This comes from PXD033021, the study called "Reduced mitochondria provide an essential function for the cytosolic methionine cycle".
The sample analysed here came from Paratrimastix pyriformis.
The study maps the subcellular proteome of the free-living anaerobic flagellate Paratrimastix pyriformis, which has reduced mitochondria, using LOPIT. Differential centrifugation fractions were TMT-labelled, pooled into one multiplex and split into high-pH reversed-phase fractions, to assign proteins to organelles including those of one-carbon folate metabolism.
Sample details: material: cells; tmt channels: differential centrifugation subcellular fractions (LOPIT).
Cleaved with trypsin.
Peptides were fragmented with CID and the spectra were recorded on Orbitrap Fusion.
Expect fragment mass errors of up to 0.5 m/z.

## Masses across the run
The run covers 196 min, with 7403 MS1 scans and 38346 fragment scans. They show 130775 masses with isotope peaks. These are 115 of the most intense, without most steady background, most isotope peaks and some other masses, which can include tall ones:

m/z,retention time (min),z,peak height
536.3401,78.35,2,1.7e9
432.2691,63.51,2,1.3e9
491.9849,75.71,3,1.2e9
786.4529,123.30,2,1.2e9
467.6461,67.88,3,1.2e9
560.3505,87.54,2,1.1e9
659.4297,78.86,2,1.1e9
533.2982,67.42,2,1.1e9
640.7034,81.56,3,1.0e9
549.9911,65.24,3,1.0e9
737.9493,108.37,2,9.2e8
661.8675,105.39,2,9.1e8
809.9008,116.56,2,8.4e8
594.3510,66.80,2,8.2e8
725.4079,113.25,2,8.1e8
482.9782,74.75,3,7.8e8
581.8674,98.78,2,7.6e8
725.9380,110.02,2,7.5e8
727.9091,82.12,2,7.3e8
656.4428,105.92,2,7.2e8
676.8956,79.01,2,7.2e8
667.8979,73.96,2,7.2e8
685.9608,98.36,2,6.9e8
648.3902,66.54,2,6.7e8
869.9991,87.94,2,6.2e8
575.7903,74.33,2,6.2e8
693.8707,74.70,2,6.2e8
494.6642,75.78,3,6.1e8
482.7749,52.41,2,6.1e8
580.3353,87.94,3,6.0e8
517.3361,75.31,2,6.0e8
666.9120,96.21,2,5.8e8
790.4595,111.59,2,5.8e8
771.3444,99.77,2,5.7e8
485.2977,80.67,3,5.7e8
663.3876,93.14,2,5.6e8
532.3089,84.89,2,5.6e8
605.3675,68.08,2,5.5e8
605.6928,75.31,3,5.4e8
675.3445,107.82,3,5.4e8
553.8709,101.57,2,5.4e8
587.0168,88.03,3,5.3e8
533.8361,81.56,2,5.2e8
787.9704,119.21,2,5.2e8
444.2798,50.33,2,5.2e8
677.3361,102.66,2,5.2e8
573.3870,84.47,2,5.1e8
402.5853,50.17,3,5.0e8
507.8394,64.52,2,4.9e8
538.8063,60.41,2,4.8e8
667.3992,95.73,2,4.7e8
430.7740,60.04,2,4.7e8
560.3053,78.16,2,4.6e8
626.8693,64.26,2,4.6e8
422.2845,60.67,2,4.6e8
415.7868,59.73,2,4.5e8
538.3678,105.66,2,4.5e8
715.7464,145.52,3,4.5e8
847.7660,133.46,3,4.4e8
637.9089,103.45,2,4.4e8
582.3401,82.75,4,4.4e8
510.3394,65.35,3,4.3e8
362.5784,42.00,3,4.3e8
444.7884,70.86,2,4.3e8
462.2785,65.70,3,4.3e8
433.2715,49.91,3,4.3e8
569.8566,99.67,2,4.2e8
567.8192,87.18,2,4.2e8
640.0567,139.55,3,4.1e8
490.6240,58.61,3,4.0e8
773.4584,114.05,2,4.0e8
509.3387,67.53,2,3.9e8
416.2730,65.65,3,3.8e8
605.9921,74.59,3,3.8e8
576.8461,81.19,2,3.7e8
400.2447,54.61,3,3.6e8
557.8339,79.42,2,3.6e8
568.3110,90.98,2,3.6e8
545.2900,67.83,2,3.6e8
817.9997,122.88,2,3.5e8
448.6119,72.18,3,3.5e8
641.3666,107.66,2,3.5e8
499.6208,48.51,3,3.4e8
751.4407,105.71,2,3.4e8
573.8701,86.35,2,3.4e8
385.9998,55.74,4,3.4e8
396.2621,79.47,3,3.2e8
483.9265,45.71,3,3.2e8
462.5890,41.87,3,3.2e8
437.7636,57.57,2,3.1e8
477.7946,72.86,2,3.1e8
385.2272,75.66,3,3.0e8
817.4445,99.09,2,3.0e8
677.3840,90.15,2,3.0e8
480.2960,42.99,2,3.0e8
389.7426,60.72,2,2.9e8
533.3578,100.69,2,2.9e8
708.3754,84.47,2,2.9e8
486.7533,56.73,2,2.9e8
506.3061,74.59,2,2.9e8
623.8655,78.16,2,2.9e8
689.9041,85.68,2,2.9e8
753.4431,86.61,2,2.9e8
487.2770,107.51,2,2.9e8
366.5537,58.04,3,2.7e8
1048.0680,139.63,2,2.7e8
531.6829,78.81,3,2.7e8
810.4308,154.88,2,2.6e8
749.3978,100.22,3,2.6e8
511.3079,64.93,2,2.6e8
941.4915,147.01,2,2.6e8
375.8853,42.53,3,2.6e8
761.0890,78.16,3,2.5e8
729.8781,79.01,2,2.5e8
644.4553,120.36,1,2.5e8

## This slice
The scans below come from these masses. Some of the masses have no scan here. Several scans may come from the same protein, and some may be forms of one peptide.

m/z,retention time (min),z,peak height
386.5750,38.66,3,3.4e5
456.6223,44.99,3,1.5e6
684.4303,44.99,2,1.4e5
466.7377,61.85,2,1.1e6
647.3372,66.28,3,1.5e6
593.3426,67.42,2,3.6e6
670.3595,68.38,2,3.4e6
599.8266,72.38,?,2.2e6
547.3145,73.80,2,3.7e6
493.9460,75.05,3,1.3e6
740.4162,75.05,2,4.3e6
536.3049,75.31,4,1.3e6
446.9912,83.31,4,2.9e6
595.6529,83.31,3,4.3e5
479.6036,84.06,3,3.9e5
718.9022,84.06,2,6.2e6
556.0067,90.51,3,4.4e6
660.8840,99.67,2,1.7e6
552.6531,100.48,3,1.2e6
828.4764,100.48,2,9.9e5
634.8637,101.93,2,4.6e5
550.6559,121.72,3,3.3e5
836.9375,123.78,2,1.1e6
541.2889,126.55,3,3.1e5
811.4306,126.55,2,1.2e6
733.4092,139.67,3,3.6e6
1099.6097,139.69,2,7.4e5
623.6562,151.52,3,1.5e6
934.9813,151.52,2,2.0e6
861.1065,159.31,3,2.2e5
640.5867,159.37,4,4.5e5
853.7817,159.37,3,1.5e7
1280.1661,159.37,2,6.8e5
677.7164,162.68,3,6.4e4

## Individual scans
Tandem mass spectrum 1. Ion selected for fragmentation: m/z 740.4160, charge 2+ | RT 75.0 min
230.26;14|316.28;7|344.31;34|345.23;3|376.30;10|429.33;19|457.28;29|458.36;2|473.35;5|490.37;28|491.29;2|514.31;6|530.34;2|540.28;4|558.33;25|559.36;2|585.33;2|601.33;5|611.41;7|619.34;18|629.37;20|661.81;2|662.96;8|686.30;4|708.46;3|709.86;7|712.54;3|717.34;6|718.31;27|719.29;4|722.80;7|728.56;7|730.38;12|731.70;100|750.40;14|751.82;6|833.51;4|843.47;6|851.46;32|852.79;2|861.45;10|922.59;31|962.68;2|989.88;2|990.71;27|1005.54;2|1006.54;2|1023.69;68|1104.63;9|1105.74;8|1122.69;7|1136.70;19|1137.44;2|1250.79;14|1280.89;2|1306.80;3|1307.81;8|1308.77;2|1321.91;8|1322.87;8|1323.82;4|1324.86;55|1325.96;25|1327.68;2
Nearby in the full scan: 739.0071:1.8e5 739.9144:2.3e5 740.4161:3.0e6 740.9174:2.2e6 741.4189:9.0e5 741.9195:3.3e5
Sequence: (tmt)-NITATMENK(tmt)
Chance of being right: 99%
From: Importin subunit alpha (PAPYR_3162, A0ABQ8UMY3)
Fragment annotation:
prec-H2O^2 731.70
y7 1023.69
b1 344.31
y5 851.46
y6 922.59
b2 457.28
y2 490.37
b7 990.71
b3 558.33
b4 629.37
a2 429.33
y8 1136.70
y3 619.34
y4 750.40
b5 730.38
y1 376.30
b6 861.45
b8 1104.63
b8 M+1 1105.74
a1 316.28
b4-H2O 611.41
b6-H2O 843.47
y2-NH3 473.35
b3-H2O 540.28
b5-H2O 712.54
y7-H2O 1005.54
y2 M+1 491.29
b2 M+1 458.36
b3 M+1 559.36
a3 530.34

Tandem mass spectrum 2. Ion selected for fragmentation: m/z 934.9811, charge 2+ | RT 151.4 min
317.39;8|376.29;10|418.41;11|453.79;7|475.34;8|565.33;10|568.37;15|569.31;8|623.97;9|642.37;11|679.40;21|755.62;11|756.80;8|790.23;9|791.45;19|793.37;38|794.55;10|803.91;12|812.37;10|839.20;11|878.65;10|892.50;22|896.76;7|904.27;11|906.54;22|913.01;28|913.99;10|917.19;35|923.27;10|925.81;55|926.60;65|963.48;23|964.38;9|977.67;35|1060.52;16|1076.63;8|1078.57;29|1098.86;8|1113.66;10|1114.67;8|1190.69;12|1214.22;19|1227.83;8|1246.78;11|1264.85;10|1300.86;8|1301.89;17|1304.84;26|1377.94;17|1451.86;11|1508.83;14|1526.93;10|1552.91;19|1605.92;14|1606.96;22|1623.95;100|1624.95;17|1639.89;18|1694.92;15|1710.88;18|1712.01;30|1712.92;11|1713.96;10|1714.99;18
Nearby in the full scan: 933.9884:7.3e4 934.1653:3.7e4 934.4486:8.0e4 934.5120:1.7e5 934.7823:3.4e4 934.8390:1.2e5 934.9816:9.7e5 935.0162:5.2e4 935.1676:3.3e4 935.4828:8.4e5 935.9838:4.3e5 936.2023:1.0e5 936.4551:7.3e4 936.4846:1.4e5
Sequence: (tmt)-STFNNLATWLMDAR
Chance of being right: 99%
From: Ras-related protein Rab-14 (PAPYR_848, A0ABQ8UUY7)
Fragment annotation:
b12 1623.95
prec-H2O^2 925.81
b5 793.37
b7 977.67
b8 1078.57
y11 1304.84
y8 963.48
b6 906.54
y7 892.50
b12-NH3 1606.96
b4 679.40
y13 1552.91
y6 791.45
b10 1377.94
b12 M+1 1624.95
b8-H2O 1060.52
b13 1694.92
b12-H2O 1605.92
b11 1508.83
y10 1190.69
y12 1451.86
b2 418.41
b9-H2O 1246.78
a6 878.65
b3 565.33
b9 1264.85
b5 M+1 794.55
y8 M+1 964.38
y9 1076.63
b1 317.39
y4-NH3 475.34

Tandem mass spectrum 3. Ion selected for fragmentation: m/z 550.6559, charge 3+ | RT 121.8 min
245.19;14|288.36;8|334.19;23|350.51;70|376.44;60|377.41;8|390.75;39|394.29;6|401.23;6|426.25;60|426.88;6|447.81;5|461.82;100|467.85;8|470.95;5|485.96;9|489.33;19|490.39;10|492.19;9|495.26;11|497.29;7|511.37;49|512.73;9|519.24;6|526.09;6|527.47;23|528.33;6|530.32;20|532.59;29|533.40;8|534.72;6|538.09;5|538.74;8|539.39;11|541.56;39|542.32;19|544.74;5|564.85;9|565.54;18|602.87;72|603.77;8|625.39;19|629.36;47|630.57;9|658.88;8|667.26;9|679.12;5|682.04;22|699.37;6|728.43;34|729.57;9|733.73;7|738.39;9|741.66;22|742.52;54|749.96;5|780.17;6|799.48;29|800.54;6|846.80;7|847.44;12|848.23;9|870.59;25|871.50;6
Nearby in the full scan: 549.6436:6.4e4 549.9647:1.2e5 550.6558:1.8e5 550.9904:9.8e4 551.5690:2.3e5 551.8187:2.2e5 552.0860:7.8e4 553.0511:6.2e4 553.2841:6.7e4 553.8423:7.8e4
Sequence: (tmt)-GHDGAIAAVVELLR
Chance of being right: 99%
From: Importin subunit alpha (PAPYR_3162, A0ABQ8UMY3)
Fragment annotation:
b8^2 461.82
b7^2 426.25
b9^2 511.37
y5 629.36
b6^2 390.75
y6 728.43
y7 799.48
y8 870.59
b5^2 334.19
b12^2 682.04
y4 530.32
b11^2 625.39
b3 539.39
y9^2 492.19
y6 M+1 729.57
b13^2 738.39
b5 667.26
y7 M+1 800.54
y3 401.23
y8 M+1 871.50

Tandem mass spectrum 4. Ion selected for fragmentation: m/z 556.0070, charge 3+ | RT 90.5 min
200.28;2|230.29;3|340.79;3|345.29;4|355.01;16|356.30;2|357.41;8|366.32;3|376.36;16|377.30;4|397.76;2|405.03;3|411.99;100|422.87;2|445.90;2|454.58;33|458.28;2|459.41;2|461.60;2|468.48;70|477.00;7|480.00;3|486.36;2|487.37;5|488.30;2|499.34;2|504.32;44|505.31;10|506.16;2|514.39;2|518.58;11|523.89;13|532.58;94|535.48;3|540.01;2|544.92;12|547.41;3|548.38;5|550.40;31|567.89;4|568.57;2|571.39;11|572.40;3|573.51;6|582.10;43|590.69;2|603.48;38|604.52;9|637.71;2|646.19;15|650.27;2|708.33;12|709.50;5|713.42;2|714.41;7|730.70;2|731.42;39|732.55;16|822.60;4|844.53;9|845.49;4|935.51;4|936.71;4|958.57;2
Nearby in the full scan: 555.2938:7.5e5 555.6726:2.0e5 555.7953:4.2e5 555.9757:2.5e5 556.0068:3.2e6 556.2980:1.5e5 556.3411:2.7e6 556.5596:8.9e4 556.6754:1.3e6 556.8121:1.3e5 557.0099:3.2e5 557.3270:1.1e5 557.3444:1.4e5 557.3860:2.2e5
Sequence: (tmt)-DLLHNIQVQK(tmt)
Chance of being right: 99%
From: 2-phosphoglycerate kinase (PAPYR_7519, A0ABQ8UCX0)
Fragment annotation:
b5^2 411.99
b7^2 532.58
b6^2 468.48
y2 504.32
b8^2 582.10
y4 731.42
y3 603.48
y4 M+1 732.55
y1 376.36
b4^2 355.01
b9^2 646.19
b4 708.33
b3 571.39
y2 M+1 505.31
y3 M+1 604.52
y5 844.53
y4-NH3 714.41
y7^2 548.38
y2-NH3 487.37
b4 M+1 709.50
y5 M+1 845.49
b5 822.60
y1 M+1 377.30
b6 935.51
b1 345.29
y6^2 480.00
b3 M+1 572.40
y6 958.57
y4-H2O 713.42
b2 458.28
y2-NH3 M+1 488.30

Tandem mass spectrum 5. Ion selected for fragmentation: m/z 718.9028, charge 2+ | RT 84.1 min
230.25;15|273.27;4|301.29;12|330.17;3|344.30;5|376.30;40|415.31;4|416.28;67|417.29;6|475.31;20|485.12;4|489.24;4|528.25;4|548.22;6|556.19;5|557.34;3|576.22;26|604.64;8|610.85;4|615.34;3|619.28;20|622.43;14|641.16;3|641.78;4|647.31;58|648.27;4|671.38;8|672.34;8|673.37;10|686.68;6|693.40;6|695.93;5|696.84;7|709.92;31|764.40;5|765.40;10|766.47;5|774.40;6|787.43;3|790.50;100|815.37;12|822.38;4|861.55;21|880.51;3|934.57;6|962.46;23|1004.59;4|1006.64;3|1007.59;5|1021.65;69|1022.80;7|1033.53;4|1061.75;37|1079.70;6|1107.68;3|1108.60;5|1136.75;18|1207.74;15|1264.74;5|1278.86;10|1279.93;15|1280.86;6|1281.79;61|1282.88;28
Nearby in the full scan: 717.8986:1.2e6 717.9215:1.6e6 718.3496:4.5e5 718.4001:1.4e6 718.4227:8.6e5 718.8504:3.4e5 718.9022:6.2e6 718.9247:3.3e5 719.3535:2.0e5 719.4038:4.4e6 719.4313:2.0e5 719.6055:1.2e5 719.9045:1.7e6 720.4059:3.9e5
Sequence: (tmt)-ADC(cam)APAFVK(tmt)
Chance of being right: 99%
From: Importin subunit alpha (PAPYR_3162, A0ABQ8UMY3)
Fragment annotation:
y5 790.50
y7 1021.65
b2 416.28
b4 647.31
y1 376.30
prec-H2O^2 709.92
b3 576.22
b7 962.46
y6 861.55
a4 619.28
y2 475.31
y8 1136.75
y3 622.43
b6 815.37
b1 301.29
y7 M+1 1022.80
a3 548.22
y4 693.40
b2 M+1 417.29
a7 934.57
b4 M+1 648.27
y7-NH3 1004.59
a1 273.27
a8 1033.53
a6 787.43

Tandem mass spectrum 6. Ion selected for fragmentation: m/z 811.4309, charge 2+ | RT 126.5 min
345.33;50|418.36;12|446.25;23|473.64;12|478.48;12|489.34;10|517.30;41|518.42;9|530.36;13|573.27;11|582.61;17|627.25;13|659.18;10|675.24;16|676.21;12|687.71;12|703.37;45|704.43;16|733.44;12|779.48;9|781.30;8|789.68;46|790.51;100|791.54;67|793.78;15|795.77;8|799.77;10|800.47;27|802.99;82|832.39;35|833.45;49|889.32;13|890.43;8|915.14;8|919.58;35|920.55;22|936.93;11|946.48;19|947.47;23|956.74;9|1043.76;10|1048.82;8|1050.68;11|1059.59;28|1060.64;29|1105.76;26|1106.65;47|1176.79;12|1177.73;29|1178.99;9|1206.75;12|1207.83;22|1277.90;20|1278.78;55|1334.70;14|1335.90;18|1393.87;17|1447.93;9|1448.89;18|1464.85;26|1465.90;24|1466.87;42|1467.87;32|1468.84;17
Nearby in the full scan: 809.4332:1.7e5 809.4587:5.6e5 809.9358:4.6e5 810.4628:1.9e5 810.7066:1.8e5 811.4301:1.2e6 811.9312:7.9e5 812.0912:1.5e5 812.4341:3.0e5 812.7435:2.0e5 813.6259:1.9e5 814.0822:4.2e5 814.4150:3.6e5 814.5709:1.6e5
Sequence: (tmt)-DTAWEGGLFQLR
Chance of being right: 99%
From: Ubiquitin-conjugating enzyme E2 2 (PAPYR_2141, A0ABQ8UXS2)
Fragment annotation:
y7 790.51
b1 345.33
b4 703.37
b3 517.30
b5 832.39
y8 919.58
b8 1059.59
y9 1105.76
b2 446.25
y8 M+1 920.55
b7 946.48
b4 M+1 704.43
b10 1334.70
b6 889.32
y10 1176.79
a2 418.36
b9 1206.75
y6 733.44
a3 489.34
b3 M+1 518.42
b11 1447.93
b6 M+1 890.43

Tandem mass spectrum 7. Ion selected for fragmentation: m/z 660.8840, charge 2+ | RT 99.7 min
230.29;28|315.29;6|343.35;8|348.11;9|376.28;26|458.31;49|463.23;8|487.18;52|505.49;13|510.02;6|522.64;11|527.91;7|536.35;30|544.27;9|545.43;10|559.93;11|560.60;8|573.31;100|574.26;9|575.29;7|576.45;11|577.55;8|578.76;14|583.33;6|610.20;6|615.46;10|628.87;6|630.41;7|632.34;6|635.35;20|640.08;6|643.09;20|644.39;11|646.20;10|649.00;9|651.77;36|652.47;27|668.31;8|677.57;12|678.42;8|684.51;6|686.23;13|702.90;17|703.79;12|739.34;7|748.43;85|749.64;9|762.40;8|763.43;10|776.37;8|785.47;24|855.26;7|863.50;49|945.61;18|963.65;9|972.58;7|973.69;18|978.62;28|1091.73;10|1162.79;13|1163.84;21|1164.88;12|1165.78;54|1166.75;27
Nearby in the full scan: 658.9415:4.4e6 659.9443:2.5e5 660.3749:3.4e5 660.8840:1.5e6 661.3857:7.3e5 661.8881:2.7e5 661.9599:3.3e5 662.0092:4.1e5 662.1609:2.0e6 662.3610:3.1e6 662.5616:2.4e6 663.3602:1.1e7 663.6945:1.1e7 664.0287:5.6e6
Sequence: (tmt)-IDDLVC(cam)K(tmt)
Chance of being right: 99%
From: Importin subunit alpha (PAPYR_3162, A0ABQ8UMY3)
Fragment annotation:
b3 573.31
y4 748.43
y5 863.50
b2 458.31
prec-H2O^2 651.77
y2 536.35
y6 978.62
y1 376.28
b5 785.47
y3 635.35
b6 945.61
a3 545.43
b3 M+1 574.26
b1 343.35
b4-H2O 668.31
a1 315.29

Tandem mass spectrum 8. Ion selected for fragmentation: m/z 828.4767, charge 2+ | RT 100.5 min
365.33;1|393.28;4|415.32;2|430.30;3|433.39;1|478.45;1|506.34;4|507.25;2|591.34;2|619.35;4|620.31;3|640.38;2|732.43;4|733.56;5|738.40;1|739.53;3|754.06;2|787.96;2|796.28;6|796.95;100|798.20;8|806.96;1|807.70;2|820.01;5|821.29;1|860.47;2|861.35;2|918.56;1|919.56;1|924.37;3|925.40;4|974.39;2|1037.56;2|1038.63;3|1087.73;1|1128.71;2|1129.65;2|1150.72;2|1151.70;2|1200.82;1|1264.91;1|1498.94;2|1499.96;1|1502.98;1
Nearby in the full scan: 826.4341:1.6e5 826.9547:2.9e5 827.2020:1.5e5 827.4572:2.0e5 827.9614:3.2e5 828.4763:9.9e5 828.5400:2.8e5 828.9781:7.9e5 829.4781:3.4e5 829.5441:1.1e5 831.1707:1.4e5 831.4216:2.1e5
Sequence: (tmt)-YIIIGEM(ox)GTGK(tmt)
Chance of being right: 90%
From: Ras-related protein Rab-14 (PAPYR_848, A0ABQ8UUY7)
Fragment annotation:
b4 732.43
b2 506.34
b3 619.35
b1 393.28
y7 924.37
b2 M+1 507.25
b6 918.56

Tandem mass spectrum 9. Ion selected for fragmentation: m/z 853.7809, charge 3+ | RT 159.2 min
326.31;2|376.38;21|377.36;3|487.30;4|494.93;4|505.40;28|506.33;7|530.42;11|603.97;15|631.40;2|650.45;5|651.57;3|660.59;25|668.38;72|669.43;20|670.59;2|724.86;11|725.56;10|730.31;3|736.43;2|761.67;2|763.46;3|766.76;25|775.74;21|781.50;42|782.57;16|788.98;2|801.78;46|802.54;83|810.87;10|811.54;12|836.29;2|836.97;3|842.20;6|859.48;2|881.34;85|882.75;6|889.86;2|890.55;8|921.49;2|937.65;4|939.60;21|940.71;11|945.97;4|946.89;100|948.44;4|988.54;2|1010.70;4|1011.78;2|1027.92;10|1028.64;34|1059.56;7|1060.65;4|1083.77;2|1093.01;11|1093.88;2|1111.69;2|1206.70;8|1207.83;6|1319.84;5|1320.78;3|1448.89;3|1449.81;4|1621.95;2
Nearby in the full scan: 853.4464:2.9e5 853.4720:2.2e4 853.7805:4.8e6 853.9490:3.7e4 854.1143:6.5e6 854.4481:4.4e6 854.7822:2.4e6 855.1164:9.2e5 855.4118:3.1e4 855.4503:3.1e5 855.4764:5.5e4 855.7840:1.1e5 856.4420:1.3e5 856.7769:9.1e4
Sequence: (tmt)-TGENVEEAFLETASAIYEK(tmt)
Chance of being right: 99%
From: Ras-related protein Rab-14 (PAPYR_848, A0ABQ8UUY7)
Fragment annotation:
b16^2 946.89
b15-H2O^2 881.34
y3 668.38
b13-H2O^2 801.78
y4 781.50
y2 505.40
b10^2 660.59
b12^2 775.74
y1 376.38
y6 939.60
y3 M+1 669.43
y4 M+1 782.57
b9^2 603.97
y6 M+1 940.71
b18^2 1093.01
b8^2 530.42
b11^2 724.86
b13^2 810.87
b17^2 1027.92
b9 1206.70
b8 1059.56
y2 M+1 506.33
b9 M+1 1207.83
y13-H2O^2 842.20
b10 1319.84
y3-H2O 650.45
b8 M+1 1060.65
y7 1010.70
b16-H2O^2 937.65
y2-H2O 487.30
b10 M+1 1320.78
y1 M+1 377.36
b5 730.31
b11 1448.89
y4-H2O 763.46
y3-H2O M+1 651.57
y6-H2O 921.49
b7 988.54
y8 1111.69
b6 859.48
y7 M+1 1011.78
b4 631.40

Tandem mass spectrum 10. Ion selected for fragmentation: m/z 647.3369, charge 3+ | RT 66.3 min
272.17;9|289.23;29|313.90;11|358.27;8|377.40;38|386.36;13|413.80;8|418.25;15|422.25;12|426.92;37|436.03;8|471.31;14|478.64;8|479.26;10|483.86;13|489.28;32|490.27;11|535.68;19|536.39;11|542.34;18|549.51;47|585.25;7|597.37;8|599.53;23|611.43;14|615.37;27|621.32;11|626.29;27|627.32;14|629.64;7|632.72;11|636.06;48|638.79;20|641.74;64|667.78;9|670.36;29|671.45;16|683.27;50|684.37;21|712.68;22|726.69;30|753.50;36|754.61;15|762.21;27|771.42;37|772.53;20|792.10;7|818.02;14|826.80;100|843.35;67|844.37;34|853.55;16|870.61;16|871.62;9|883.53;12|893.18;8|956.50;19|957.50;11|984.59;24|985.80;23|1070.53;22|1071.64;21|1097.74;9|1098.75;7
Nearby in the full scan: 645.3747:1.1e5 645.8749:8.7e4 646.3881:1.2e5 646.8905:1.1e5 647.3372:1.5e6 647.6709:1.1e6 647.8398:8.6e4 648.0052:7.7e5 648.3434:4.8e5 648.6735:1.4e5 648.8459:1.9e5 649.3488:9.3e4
Sequence: (tmt)-QLAGATVNLC(cam)GHAENR
Chance of being right: 99%
From: Importin subunit alpha (PAPYR_3162, A0ABQ8UMY3)
Fragment annotation:
b14^2 826.80
y7 843.35
y6 683.27
y11^2 636.06
b9^2 549.51
b6 771.42
y7 M+1 844.37
y4 489.28
b12^2 726.69
b5 670.36
y2 289.23
b13^2 762.21
y5 626.29
b8 984.59
y9 1070.53
y6 M+1 684.37
b6 M+1 772.53
y9^2 535.68
y8 956.50
b3 542.34
b7 870.61
b7-NH3 853.55
y3 418.25
b2 471.31
y5 M+1 627.32
b8-H2O^2 483.86
b15^2 883.53
y7^2 422.25
y4 M+1 490.27
y8 M+1 957.50
b7 M+1 871.62
b9 1097.74
y2-NH3 272.17
b1 358.27
y8^2 478.64
b7^2 436.03
b9 M+1 1098.75
y15^2 792.10
b10^2 629.64
y10^2 585.25

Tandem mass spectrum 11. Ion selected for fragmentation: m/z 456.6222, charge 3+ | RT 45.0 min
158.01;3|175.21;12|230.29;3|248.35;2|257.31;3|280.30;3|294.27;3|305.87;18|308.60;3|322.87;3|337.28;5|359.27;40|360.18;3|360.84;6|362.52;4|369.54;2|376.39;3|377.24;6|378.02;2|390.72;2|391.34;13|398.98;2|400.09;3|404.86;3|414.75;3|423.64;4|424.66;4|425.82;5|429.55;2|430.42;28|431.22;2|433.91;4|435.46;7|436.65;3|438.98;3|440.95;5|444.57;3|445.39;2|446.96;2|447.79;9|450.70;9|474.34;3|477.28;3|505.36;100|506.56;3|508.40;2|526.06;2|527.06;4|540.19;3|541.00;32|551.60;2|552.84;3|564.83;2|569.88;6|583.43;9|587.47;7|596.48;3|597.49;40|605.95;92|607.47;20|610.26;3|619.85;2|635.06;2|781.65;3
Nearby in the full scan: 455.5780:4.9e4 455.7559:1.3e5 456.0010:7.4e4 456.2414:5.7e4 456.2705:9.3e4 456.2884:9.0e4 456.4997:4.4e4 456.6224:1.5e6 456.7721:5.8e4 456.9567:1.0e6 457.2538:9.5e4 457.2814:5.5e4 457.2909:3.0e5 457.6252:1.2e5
Sequence: (tmt)-K(tmt)GHIDALR
Chance of being right: 99%
From: 2-phosphoglycerate kinase (PAPYR_7519, A0ABQ8UCX0)
Fragment annotation:
b5^2 505.36
b7^2 597.49
y3 359.27
b6^2 541.00
y7^2 or b3^2 391.34
y1 175.21
b4^2 447.79
prec-H2O^3 450.70
y4 474.34
y3 M+1 360.18

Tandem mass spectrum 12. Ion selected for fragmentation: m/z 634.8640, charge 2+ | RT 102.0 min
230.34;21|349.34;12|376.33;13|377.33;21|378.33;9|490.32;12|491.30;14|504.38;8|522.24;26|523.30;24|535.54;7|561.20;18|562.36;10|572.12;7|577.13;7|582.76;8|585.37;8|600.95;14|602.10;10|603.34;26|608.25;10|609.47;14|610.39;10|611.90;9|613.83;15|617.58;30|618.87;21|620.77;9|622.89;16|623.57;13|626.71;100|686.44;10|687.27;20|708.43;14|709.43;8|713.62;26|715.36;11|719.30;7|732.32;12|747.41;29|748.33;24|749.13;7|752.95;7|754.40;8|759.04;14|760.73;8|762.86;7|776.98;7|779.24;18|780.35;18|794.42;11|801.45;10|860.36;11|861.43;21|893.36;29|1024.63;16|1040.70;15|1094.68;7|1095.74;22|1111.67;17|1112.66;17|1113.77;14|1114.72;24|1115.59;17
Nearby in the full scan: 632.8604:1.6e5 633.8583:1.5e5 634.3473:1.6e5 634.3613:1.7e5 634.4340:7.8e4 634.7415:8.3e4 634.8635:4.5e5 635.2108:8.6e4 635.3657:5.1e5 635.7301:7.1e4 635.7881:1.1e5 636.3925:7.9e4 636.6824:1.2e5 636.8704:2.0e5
Sequence: (tmt)-FLAGEIYAR
Chance of being right: 99%
From: Uncharacterized protein (PAPYR_12269, A0ABQ8U244)
Fragment annotation:
prec-NH3^2 626.71
b5 747.41
y4 522.24
b1 377.33
y7 779.24
b3 561.20
y6 708.43
a1 349.34
b2 490.32
b6 860.36
y6 M+1 709.43
y4-H2O 504.38
a5 719.30
b8 1094.68

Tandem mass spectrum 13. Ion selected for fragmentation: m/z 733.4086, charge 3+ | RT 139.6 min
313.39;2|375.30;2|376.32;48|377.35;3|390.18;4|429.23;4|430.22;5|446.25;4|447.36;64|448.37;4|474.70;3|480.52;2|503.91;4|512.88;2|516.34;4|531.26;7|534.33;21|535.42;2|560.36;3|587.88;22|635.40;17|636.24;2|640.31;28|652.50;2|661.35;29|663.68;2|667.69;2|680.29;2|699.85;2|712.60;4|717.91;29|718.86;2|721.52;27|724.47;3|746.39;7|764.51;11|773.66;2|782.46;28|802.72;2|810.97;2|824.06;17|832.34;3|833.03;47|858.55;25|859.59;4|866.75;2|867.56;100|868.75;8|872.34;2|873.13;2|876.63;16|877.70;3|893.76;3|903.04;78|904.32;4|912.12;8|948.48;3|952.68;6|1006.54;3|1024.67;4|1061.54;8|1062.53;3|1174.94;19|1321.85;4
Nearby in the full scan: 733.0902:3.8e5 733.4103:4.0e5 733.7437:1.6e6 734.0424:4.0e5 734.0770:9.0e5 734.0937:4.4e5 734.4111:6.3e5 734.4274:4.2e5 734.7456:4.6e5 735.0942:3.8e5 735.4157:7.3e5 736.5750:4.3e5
Sequence: (tmt)-AFAEENGLIFLETSAK(tmt)
Chance of being right: 99%
From: Ras-related protein Rab-14 (PAPYR_848, A0ABQ8UUY7)
Fragment annotation:
b15-H2O^2 903.04
y2 447.36
y1 376.32
b13^2 833.03
b11^2 717.91
b10^2 661.35
b12^2 782.46
b9^2 587.88
y3 534.33
y4 635.40
b13-H2O^2 824.06
b14^2 876.63
y5 764.51
b15^2 912.12
b8 1061.54
b8^2 531.26
y5-H2O 746.39
b10 1321.85
y3-H2O 516.34
y7 1024.67
y7-H2O 1006.54
y1 M+1 377.35
b7 948.48
b8 M+1 1062.53
y7^2 512.88
b10-H2O^2 652.50
y4 M+1 636.24
y3 M+1 535.42

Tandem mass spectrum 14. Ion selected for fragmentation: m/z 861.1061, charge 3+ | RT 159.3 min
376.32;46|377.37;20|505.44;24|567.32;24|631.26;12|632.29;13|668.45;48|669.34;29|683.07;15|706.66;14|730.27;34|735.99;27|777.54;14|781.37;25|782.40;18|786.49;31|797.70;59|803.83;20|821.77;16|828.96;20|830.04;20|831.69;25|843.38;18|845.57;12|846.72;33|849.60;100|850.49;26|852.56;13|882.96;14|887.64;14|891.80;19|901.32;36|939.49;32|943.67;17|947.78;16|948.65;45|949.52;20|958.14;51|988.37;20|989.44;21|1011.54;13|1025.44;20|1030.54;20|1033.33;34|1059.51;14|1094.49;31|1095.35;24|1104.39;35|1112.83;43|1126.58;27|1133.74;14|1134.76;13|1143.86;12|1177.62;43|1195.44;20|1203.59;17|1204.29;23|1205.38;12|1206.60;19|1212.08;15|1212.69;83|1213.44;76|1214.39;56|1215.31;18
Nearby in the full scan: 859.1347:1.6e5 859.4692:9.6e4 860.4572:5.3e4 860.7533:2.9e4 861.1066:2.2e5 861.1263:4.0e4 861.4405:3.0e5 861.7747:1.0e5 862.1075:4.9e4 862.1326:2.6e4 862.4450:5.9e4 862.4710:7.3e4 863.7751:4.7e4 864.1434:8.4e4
Sequence: no reliable match

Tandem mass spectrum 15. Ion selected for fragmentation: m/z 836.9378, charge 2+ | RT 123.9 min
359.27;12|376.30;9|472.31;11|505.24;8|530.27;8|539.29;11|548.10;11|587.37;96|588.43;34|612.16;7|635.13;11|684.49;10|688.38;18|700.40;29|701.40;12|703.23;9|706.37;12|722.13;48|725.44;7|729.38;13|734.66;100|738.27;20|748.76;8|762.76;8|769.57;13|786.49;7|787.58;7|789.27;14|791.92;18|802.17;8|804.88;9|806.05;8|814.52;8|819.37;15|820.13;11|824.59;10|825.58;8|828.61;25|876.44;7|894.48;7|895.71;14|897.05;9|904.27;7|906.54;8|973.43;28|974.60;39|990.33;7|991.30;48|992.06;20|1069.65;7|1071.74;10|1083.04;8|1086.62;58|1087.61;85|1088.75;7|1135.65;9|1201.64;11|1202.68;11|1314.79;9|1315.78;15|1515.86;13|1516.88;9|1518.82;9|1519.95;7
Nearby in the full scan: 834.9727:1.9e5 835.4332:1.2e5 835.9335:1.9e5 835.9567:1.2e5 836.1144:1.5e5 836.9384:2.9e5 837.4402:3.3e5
Sequence: (tmt)-ELDLPWC(cam)QVAGR
Chance of being right: 85%
From: Inositol-1 (PAPYR_5079, A0ABQ8UIH2)
Fragment annotation:
b3 587.37
y9 1086.62
b3 M+1 588.43
b4 700.40
y8 973.43
a5 769.57
b4 M+1 701.40
b1 359.27
b2 472.31
y10 1201.64
y11 1314.79
y5 530.27
y7 876.44
y9-NH3 1069.65

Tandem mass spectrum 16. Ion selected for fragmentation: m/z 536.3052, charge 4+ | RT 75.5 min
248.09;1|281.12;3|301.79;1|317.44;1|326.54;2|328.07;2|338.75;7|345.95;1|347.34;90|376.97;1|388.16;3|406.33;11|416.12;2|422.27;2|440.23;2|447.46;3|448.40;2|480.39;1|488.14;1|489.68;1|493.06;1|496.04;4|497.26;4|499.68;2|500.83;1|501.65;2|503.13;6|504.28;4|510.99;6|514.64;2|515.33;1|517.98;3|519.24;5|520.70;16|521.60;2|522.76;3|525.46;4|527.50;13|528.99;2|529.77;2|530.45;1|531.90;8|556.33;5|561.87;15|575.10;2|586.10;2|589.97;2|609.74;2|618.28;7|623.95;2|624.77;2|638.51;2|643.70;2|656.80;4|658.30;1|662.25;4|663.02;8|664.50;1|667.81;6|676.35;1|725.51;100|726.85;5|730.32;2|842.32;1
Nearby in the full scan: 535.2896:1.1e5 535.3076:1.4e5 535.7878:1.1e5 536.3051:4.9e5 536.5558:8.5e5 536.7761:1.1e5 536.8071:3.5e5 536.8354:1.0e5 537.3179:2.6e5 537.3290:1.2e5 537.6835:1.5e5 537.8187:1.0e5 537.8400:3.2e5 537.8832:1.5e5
Sequence: (tmt)-K(tmt)FC(cam)LDLVDHGARPR
Chance of being right: 95%
From: Uncharacterized protein (PAPYR_12269, A0ABQ8U244)
Fragment annotation:
b8^2 725.51
y6^2 347.34
b5^2 561.87
prec-H2O^4 531.90
y9^2 510.99
b7^2 667.81
y5 556.33

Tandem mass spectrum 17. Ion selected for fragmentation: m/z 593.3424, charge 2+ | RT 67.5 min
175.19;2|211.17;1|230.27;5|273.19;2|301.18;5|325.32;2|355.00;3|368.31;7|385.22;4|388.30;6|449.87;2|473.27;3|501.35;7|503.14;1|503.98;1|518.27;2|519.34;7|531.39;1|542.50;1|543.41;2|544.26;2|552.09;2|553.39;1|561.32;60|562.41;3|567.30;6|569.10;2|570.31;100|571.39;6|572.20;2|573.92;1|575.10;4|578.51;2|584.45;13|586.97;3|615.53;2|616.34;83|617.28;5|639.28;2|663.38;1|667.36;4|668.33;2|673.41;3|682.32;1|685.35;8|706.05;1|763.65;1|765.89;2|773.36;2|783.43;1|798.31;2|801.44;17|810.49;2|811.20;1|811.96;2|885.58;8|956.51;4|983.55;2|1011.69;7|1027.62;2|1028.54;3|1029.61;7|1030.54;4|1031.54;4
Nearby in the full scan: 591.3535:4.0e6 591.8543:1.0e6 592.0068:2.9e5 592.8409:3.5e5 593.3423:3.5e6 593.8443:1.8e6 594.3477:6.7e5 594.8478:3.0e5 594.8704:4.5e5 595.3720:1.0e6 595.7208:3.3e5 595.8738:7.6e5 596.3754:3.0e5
Sequence: (tmt)-ASLN(deam)GQPLR
Chance of being right: 99%
From: Uncharacterized protein (PAPYR_12269, A0ABQ8U244)
Fragment annotation:
y5 570.31
b4 616.34
b6 801.44
prec-H2O^2 584.45
y6 685.35
y8 885.58
y3-NH3 368.31
b3 501.35
b8 1011.69
y5 M+1 571.39
b2 388.30
b1 301.18
b4 M+1 617.28
y3 385.22
y6-H2O 667.36
a3 473.27
b5 673.41
a1 273.19

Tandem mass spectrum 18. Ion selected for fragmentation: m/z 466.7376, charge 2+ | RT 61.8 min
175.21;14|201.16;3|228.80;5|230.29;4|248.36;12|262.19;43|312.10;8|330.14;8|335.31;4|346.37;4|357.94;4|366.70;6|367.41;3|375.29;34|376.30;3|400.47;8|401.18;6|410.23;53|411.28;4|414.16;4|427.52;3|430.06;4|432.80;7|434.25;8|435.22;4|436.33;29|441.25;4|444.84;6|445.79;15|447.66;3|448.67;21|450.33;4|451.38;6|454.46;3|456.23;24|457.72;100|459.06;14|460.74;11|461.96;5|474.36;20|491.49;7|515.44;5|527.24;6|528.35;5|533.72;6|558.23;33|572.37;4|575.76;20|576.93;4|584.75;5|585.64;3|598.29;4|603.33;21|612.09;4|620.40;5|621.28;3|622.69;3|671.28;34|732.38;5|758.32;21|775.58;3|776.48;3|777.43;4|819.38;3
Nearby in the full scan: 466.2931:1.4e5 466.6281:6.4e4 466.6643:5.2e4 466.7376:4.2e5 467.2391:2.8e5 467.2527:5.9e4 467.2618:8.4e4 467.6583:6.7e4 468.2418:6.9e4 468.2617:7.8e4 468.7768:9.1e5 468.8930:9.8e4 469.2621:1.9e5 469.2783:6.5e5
Sequence: (ac)-ASEEVISR
Chance of being right: 99%
From: Importin subunit alpha (PAPYR_3162, A0ABQ8UMY3)
Fragment annotation:
prec-H2O^2 457.72
y7^2 410.23
y2 262.19
b6 671.28
y3 375.29
b5 558.23
y4-H2O 456.23
b7 758.32
y5 603.33
y4 474.36
b4 459.06
y1 175.21
b3-H2O 312.10
b3 330.14
y6 732.38
b4-H2O 441.25
y7 819.38
b2 201.16
y3 M+1 376.30

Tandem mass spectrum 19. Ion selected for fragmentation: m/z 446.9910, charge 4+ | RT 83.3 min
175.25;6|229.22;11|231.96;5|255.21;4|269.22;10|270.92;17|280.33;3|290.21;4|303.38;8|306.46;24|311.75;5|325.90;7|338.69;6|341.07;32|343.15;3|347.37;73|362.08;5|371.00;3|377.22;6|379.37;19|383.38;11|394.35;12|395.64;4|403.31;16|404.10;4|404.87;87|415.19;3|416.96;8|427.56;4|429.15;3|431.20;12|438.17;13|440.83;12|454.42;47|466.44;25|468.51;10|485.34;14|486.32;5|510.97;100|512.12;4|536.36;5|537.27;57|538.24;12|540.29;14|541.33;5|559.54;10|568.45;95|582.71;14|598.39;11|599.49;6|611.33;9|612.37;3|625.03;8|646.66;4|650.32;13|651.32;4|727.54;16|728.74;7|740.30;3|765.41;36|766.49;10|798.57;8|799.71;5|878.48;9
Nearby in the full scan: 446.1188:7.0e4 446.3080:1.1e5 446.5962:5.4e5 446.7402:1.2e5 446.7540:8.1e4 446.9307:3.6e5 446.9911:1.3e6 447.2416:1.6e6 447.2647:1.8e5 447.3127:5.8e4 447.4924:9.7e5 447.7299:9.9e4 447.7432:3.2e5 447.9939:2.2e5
Compared with scan 16, this peptide measures about 357.26 Da lighter. Shared peaks include that scan's y6^2 and y9^2. Moved by the same mass, divided by the ion's charge: that scan's b5^2 to 383.38 (b4^2 here).
Sequence: (tmt)-FC(cam)LDLVDHGARPR
Chance of being right: 99%
From: Uncharacterized protein (PAPYR_12269, A0ABQ8U244)
Fragment annotation:
y9^2 510.97
y10^2 568.45
y7^2 404.87
y6^2 347.37
b2 537.27
y8^2 454.42
b4 765.41
y9^3 341.07
y10^3 379.37
b3 650.32
b2 M+1 538.24
b4^2 383.38
b4 M+1 766.49
b5 878.48
y8^3 303.38
y11^2 625.03
y1 175.25
b1 377.22
b3 M+1 651.32
y2-NH3 255.21

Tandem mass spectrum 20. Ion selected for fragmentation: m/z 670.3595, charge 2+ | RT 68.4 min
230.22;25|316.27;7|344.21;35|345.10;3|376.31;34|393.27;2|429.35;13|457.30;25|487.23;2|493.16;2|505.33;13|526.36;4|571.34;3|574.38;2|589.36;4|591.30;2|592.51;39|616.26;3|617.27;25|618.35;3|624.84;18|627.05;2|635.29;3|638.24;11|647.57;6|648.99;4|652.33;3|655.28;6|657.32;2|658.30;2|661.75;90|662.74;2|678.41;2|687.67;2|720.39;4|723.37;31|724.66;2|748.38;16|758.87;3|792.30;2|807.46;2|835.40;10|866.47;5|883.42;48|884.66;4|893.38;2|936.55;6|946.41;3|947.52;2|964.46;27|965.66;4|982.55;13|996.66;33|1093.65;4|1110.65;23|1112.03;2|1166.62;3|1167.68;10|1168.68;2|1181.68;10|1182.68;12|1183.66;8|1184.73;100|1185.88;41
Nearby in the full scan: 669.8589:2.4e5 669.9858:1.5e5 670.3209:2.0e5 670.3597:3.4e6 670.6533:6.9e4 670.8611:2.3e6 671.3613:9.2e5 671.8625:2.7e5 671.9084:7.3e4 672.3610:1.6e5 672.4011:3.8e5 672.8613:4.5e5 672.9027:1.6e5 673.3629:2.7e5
Sequence: (tmt)-NLC(cam)MSEK(tmt)
Chance of being right: 99%
From: Importin subunit alpha (PAPYR_3162, A0ABQ8UMY3)
Fragment annotation:
prec-H2O^2 661.75
y5 883.42
y3 592.51
b1 344.21
y1 376.31
y6 996.66
y4 723.37
b6 964.46
b2 457.30
b3 617.27
b4 748.38
y2 505.33
a2 429.35
b5 835.40
a1 316.27
a6 936.55
y5-NH3 866.47
a3 589.36
b6 M+1 965.66
a4 720.39
b6-H2O 946.41
b3 M+1 618.35
a5 807.46
y3-H2O 574.38

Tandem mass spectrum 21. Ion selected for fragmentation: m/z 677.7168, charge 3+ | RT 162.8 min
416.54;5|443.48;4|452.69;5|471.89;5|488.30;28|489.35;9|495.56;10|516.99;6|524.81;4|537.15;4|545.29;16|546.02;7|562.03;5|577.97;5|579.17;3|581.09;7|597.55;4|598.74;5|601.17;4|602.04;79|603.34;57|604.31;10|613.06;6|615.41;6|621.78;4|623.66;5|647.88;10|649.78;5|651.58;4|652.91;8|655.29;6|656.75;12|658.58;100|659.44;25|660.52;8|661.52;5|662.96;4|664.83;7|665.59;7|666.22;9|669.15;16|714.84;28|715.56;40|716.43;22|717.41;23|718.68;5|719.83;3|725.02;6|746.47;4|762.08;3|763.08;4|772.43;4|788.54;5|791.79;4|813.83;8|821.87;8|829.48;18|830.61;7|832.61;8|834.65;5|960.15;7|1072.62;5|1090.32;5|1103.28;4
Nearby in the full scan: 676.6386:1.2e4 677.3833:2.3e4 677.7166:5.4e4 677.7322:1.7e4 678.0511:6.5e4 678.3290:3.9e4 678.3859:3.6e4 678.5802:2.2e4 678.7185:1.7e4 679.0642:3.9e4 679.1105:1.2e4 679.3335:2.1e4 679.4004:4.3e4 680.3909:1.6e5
Sequence: (tmt)-TFLGLAAEGLLLDPESR
Chance of being right: 90%
From: E3 ubiquitin-protein ligase (PAPYR_6393, A0ABQ8UML0)
Fragment annotation:
b11^2 658.58
b10^2 602.04
y5 603.34
y4 488.30
b12^2 714.84
y6 716.43
y7 829.48
b9^2 545.29
y5 M+1 604.31
y4 M+1 489.35
b6 832.61
y7 M+1 830.61
y8^2 471.89

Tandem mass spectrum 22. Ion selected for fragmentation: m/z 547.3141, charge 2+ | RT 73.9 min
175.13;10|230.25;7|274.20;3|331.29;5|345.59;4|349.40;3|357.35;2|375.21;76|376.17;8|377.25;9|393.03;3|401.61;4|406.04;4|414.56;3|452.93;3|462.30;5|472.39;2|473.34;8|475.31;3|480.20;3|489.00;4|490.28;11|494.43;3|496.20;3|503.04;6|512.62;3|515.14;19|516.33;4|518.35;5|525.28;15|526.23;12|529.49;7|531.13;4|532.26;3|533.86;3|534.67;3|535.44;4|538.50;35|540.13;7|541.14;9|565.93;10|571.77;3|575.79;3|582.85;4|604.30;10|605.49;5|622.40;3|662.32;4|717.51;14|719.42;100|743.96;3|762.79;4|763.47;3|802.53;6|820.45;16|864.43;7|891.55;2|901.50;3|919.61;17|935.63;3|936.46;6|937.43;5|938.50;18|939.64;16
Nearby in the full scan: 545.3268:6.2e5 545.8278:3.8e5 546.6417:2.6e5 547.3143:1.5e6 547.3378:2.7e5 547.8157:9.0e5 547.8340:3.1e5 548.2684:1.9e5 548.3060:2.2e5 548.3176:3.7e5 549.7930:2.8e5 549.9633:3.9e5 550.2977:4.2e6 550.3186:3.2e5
Sequence: (tmt)-FINDTVR
Chance of being right: 99%
From: Trehalose synthase/amylase TreS (PAPYR_7792, A0ABQ8UC65)
Fragment annotation:
b4 719.42
y3 375.21
prec-H2O^2 538.50
b6 919.61
b5 820.45
y6 717.51
y4 or b2 490.28
y1 175.13
y5 or b3 604.30
b1 377.25
y3 M+1 376.17
b5-H2O 802.53
a2 462.30
b6-H2O 901.50
y2 274.20
a6 891.55

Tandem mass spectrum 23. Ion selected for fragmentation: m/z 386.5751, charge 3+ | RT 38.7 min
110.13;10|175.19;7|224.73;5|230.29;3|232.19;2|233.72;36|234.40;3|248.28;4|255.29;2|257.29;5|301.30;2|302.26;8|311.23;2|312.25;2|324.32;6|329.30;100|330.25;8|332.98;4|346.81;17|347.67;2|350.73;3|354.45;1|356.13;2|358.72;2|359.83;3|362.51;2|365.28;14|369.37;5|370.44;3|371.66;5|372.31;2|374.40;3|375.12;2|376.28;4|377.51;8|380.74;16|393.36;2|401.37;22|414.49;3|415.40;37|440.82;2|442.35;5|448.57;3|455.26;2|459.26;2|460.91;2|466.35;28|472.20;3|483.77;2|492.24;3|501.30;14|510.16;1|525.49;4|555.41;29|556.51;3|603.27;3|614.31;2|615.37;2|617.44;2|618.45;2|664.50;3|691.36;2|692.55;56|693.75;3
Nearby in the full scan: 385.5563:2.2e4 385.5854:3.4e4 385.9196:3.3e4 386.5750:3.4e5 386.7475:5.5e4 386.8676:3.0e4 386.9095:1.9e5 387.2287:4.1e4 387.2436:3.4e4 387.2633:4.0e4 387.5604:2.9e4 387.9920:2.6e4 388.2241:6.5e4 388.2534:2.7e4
Sequence: (tmt)-VLLHHPGR
Chance of being right: 99%
From: RNase P protein subunit (PAPYR_6446, A0ABQ8UKT8)
Fragment annotation:
y3 or b1 329.30
b4 692.55
y7^2 or b5^2 415.40
y4^2 233.72
b3 555.41
y4 466.35
b4^2 346.81
prec-H2O^3 380.74
immonium H 110.13
y5^2 302.26
y1 175.19
b2 442.35
b4 M+1 693.75
b3 M+1 556.51
y3-NH3 312.25

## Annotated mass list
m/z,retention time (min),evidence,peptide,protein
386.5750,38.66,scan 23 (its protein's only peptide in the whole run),(tmt)-VLLHHPGR,RNase P protein subunit (A0ABQ8UKT8) (rests on one peptide)
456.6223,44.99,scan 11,(tmt)-K(tmt)GHIDALR,2-phosphoglycerate kinase (A0ABQ8UCX0)
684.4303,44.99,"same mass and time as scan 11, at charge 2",(tmt)-K(tmt)GHIDALR,2-phosphoglycerate kinase (A0ABQ8UCX0)
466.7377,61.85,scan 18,(ac)-ASEEVISR,Importin subunit alpha (A0ABQ8UMY3)
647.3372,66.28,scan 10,(tmt)-QLAGATVNLC(cam)GHAENR,Importin subunit alpha (A0ABQ8UMY3)
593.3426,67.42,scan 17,(tmt)-ASLN(deam)GQPLR,Uncharacterized protein (A0ABQ8U244)
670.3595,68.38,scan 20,(tmt)-NLC(cam)MSEK(tmt),Importin subunit alpha (A0ABQ8UMY3)
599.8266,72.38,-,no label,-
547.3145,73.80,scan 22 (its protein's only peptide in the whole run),(tmt)-FINDTVR,Trehalose synthase/amylase TreS (A0ABQ8UC65) (rests on one peptide)
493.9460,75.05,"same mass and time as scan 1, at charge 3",(tmt)-NITATMENK(tmt),Importin subunit alpha (A0ABQ8UMY3)
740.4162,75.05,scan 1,(tmt)-NITATMENK(tmt),Importin subunit alpha (A0ABQ8UMY3)
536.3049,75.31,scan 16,(tmt)-K(tmt)FC(cam)LDLVDHGARPR,Uncharacterized protein (A0ABQ8U244)
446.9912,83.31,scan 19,(tmt)-FC(cam)LDLVDHGARPR,Uncharacterized protein (A0ABQ8U244)
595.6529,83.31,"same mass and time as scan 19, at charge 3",(tmt)-FC(cam)LDLVDHGARPR,Uncharacterized protein (A0ABQ8U244)
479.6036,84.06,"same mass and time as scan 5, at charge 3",(tmt)-ADC(cam)APAFVK(tmt),Importin subunit alpha (A0ABQ8UMY3)
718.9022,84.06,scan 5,(tmt)-ADC(cam)APAFVK(tmt),Importin subunit alpha (A0ABQ8UMY3)
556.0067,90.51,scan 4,(tmt)-DLLHNIQVQK(tmt),2-phosphoglycerate kinase (A0ABQ8UCX0)
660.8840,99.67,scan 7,(tmt)-IDDLVC(cam)K(tmt),Importin subunit alpha (A0ABQ8UMY3)
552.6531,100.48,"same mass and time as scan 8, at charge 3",(tmt)-YIIIGEM(ox)GTGK(tmt),Ras-related protein Rab-14 (A0ABQ8UUY7)
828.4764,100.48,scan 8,(tmt)-YIIIGEM(ox)GTGK(tmt),Ras-related protein Rab-14 (A0ABQ8UUY7)
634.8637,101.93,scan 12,(tmt)-FLAGEIYAR,Uncharacterized protein (A0ABQ8U244)
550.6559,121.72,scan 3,(tmt)-GHDGAIAAVVELLR,Importin subunit alpha (A0ABQ8UMY3)
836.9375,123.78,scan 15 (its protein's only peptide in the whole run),(tmt)-ELDLPWC(cam)QVAGR,Inositol-1 (A0ABQ8UIH2) (rests on one peptide)
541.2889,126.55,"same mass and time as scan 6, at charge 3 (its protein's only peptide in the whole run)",(tmt)-DTAWEGGLFQLR,Ubiquitin-conjugating enzyme E2 2 (A0ABQ8UXS2) (rests on one peptide)
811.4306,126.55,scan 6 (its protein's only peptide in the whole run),(tmt)-DTAWEGGLFQLR,Ubiquitin-conjugating enzyme E2 2 (A0ABQ8UXS2) (rests on one peptide)
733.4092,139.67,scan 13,(tmt)-AFAEENGLIFLETSAK(tmt),Ras-related protein Rab-14 (A0ABQ8UUY7)
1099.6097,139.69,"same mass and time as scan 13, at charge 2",(tmt)-AFAEENGLIFLETSAK(tmt),Ras-related protein Rab-14 (A0ABQ8UUY7)
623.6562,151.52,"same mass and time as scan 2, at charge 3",(tmt)-STFNNLATWLMDAR,Ras-related protein Rab-14 (A0ABQ8UUY7)
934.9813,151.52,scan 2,(tmt)-STFNNLATWLMDAR,Ras-related protein Rab-14 (A0ABQ8UUY7)
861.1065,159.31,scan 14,no label,-
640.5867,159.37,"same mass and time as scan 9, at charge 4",(tmt)-TGENVEEAFLETASAIYEK(tmt),Ras-related protein Rab-14 (A0ABQ8UUY7)
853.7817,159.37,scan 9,(tmt)-TGENVEEAFLETASAIYEK(tmt),Ras-related protein Rab-14 (A0ABQ8UUY7)
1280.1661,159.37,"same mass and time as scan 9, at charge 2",(tmt)-TGENVEEAFLETASAIYEK(tmt),Ras-related protein Rab-14 (A0ABQ8UUY7)
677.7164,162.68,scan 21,(tmt)-TFLGLAAEGLLLDPESR,E3 ubiquitin-protein ligase (A0ABQ8UML0)

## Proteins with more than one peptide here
- Scans 1, 3, 5, 7, 10, 18 and 20: 7 peptides of Importin subunit alpha (PAPYR_3162, A0ABQ8UMY3). These scans cover residues 2-9, 98-111, 176-182, 190-198, 221-229, 395-410 and 484-490 of its 513 residues.
- Scans 2, 8, 9 and 13: 4 peptides of Ras-related protein Rab-14 (PAPYR_848, A0ABQ8UUY7). These scans cover residues 14-24, 97-110 and 140-174 of its 217 residues.
- Scans 4 and 11: 2 peptides of 2-phosphoglycerate kinase (PAPYR_7519, A0ABQ8UCX0). These scans cover residues 108-117 and 298-305 of its 1113 residues.
- Scans 12, 16, 17 and 19: 4 peptides of Uncharacterized protein (PAPYR_12269, A0ABQ8U244). These scans cover residues 27-35, 118-126 and 171-184 of its 324 residues.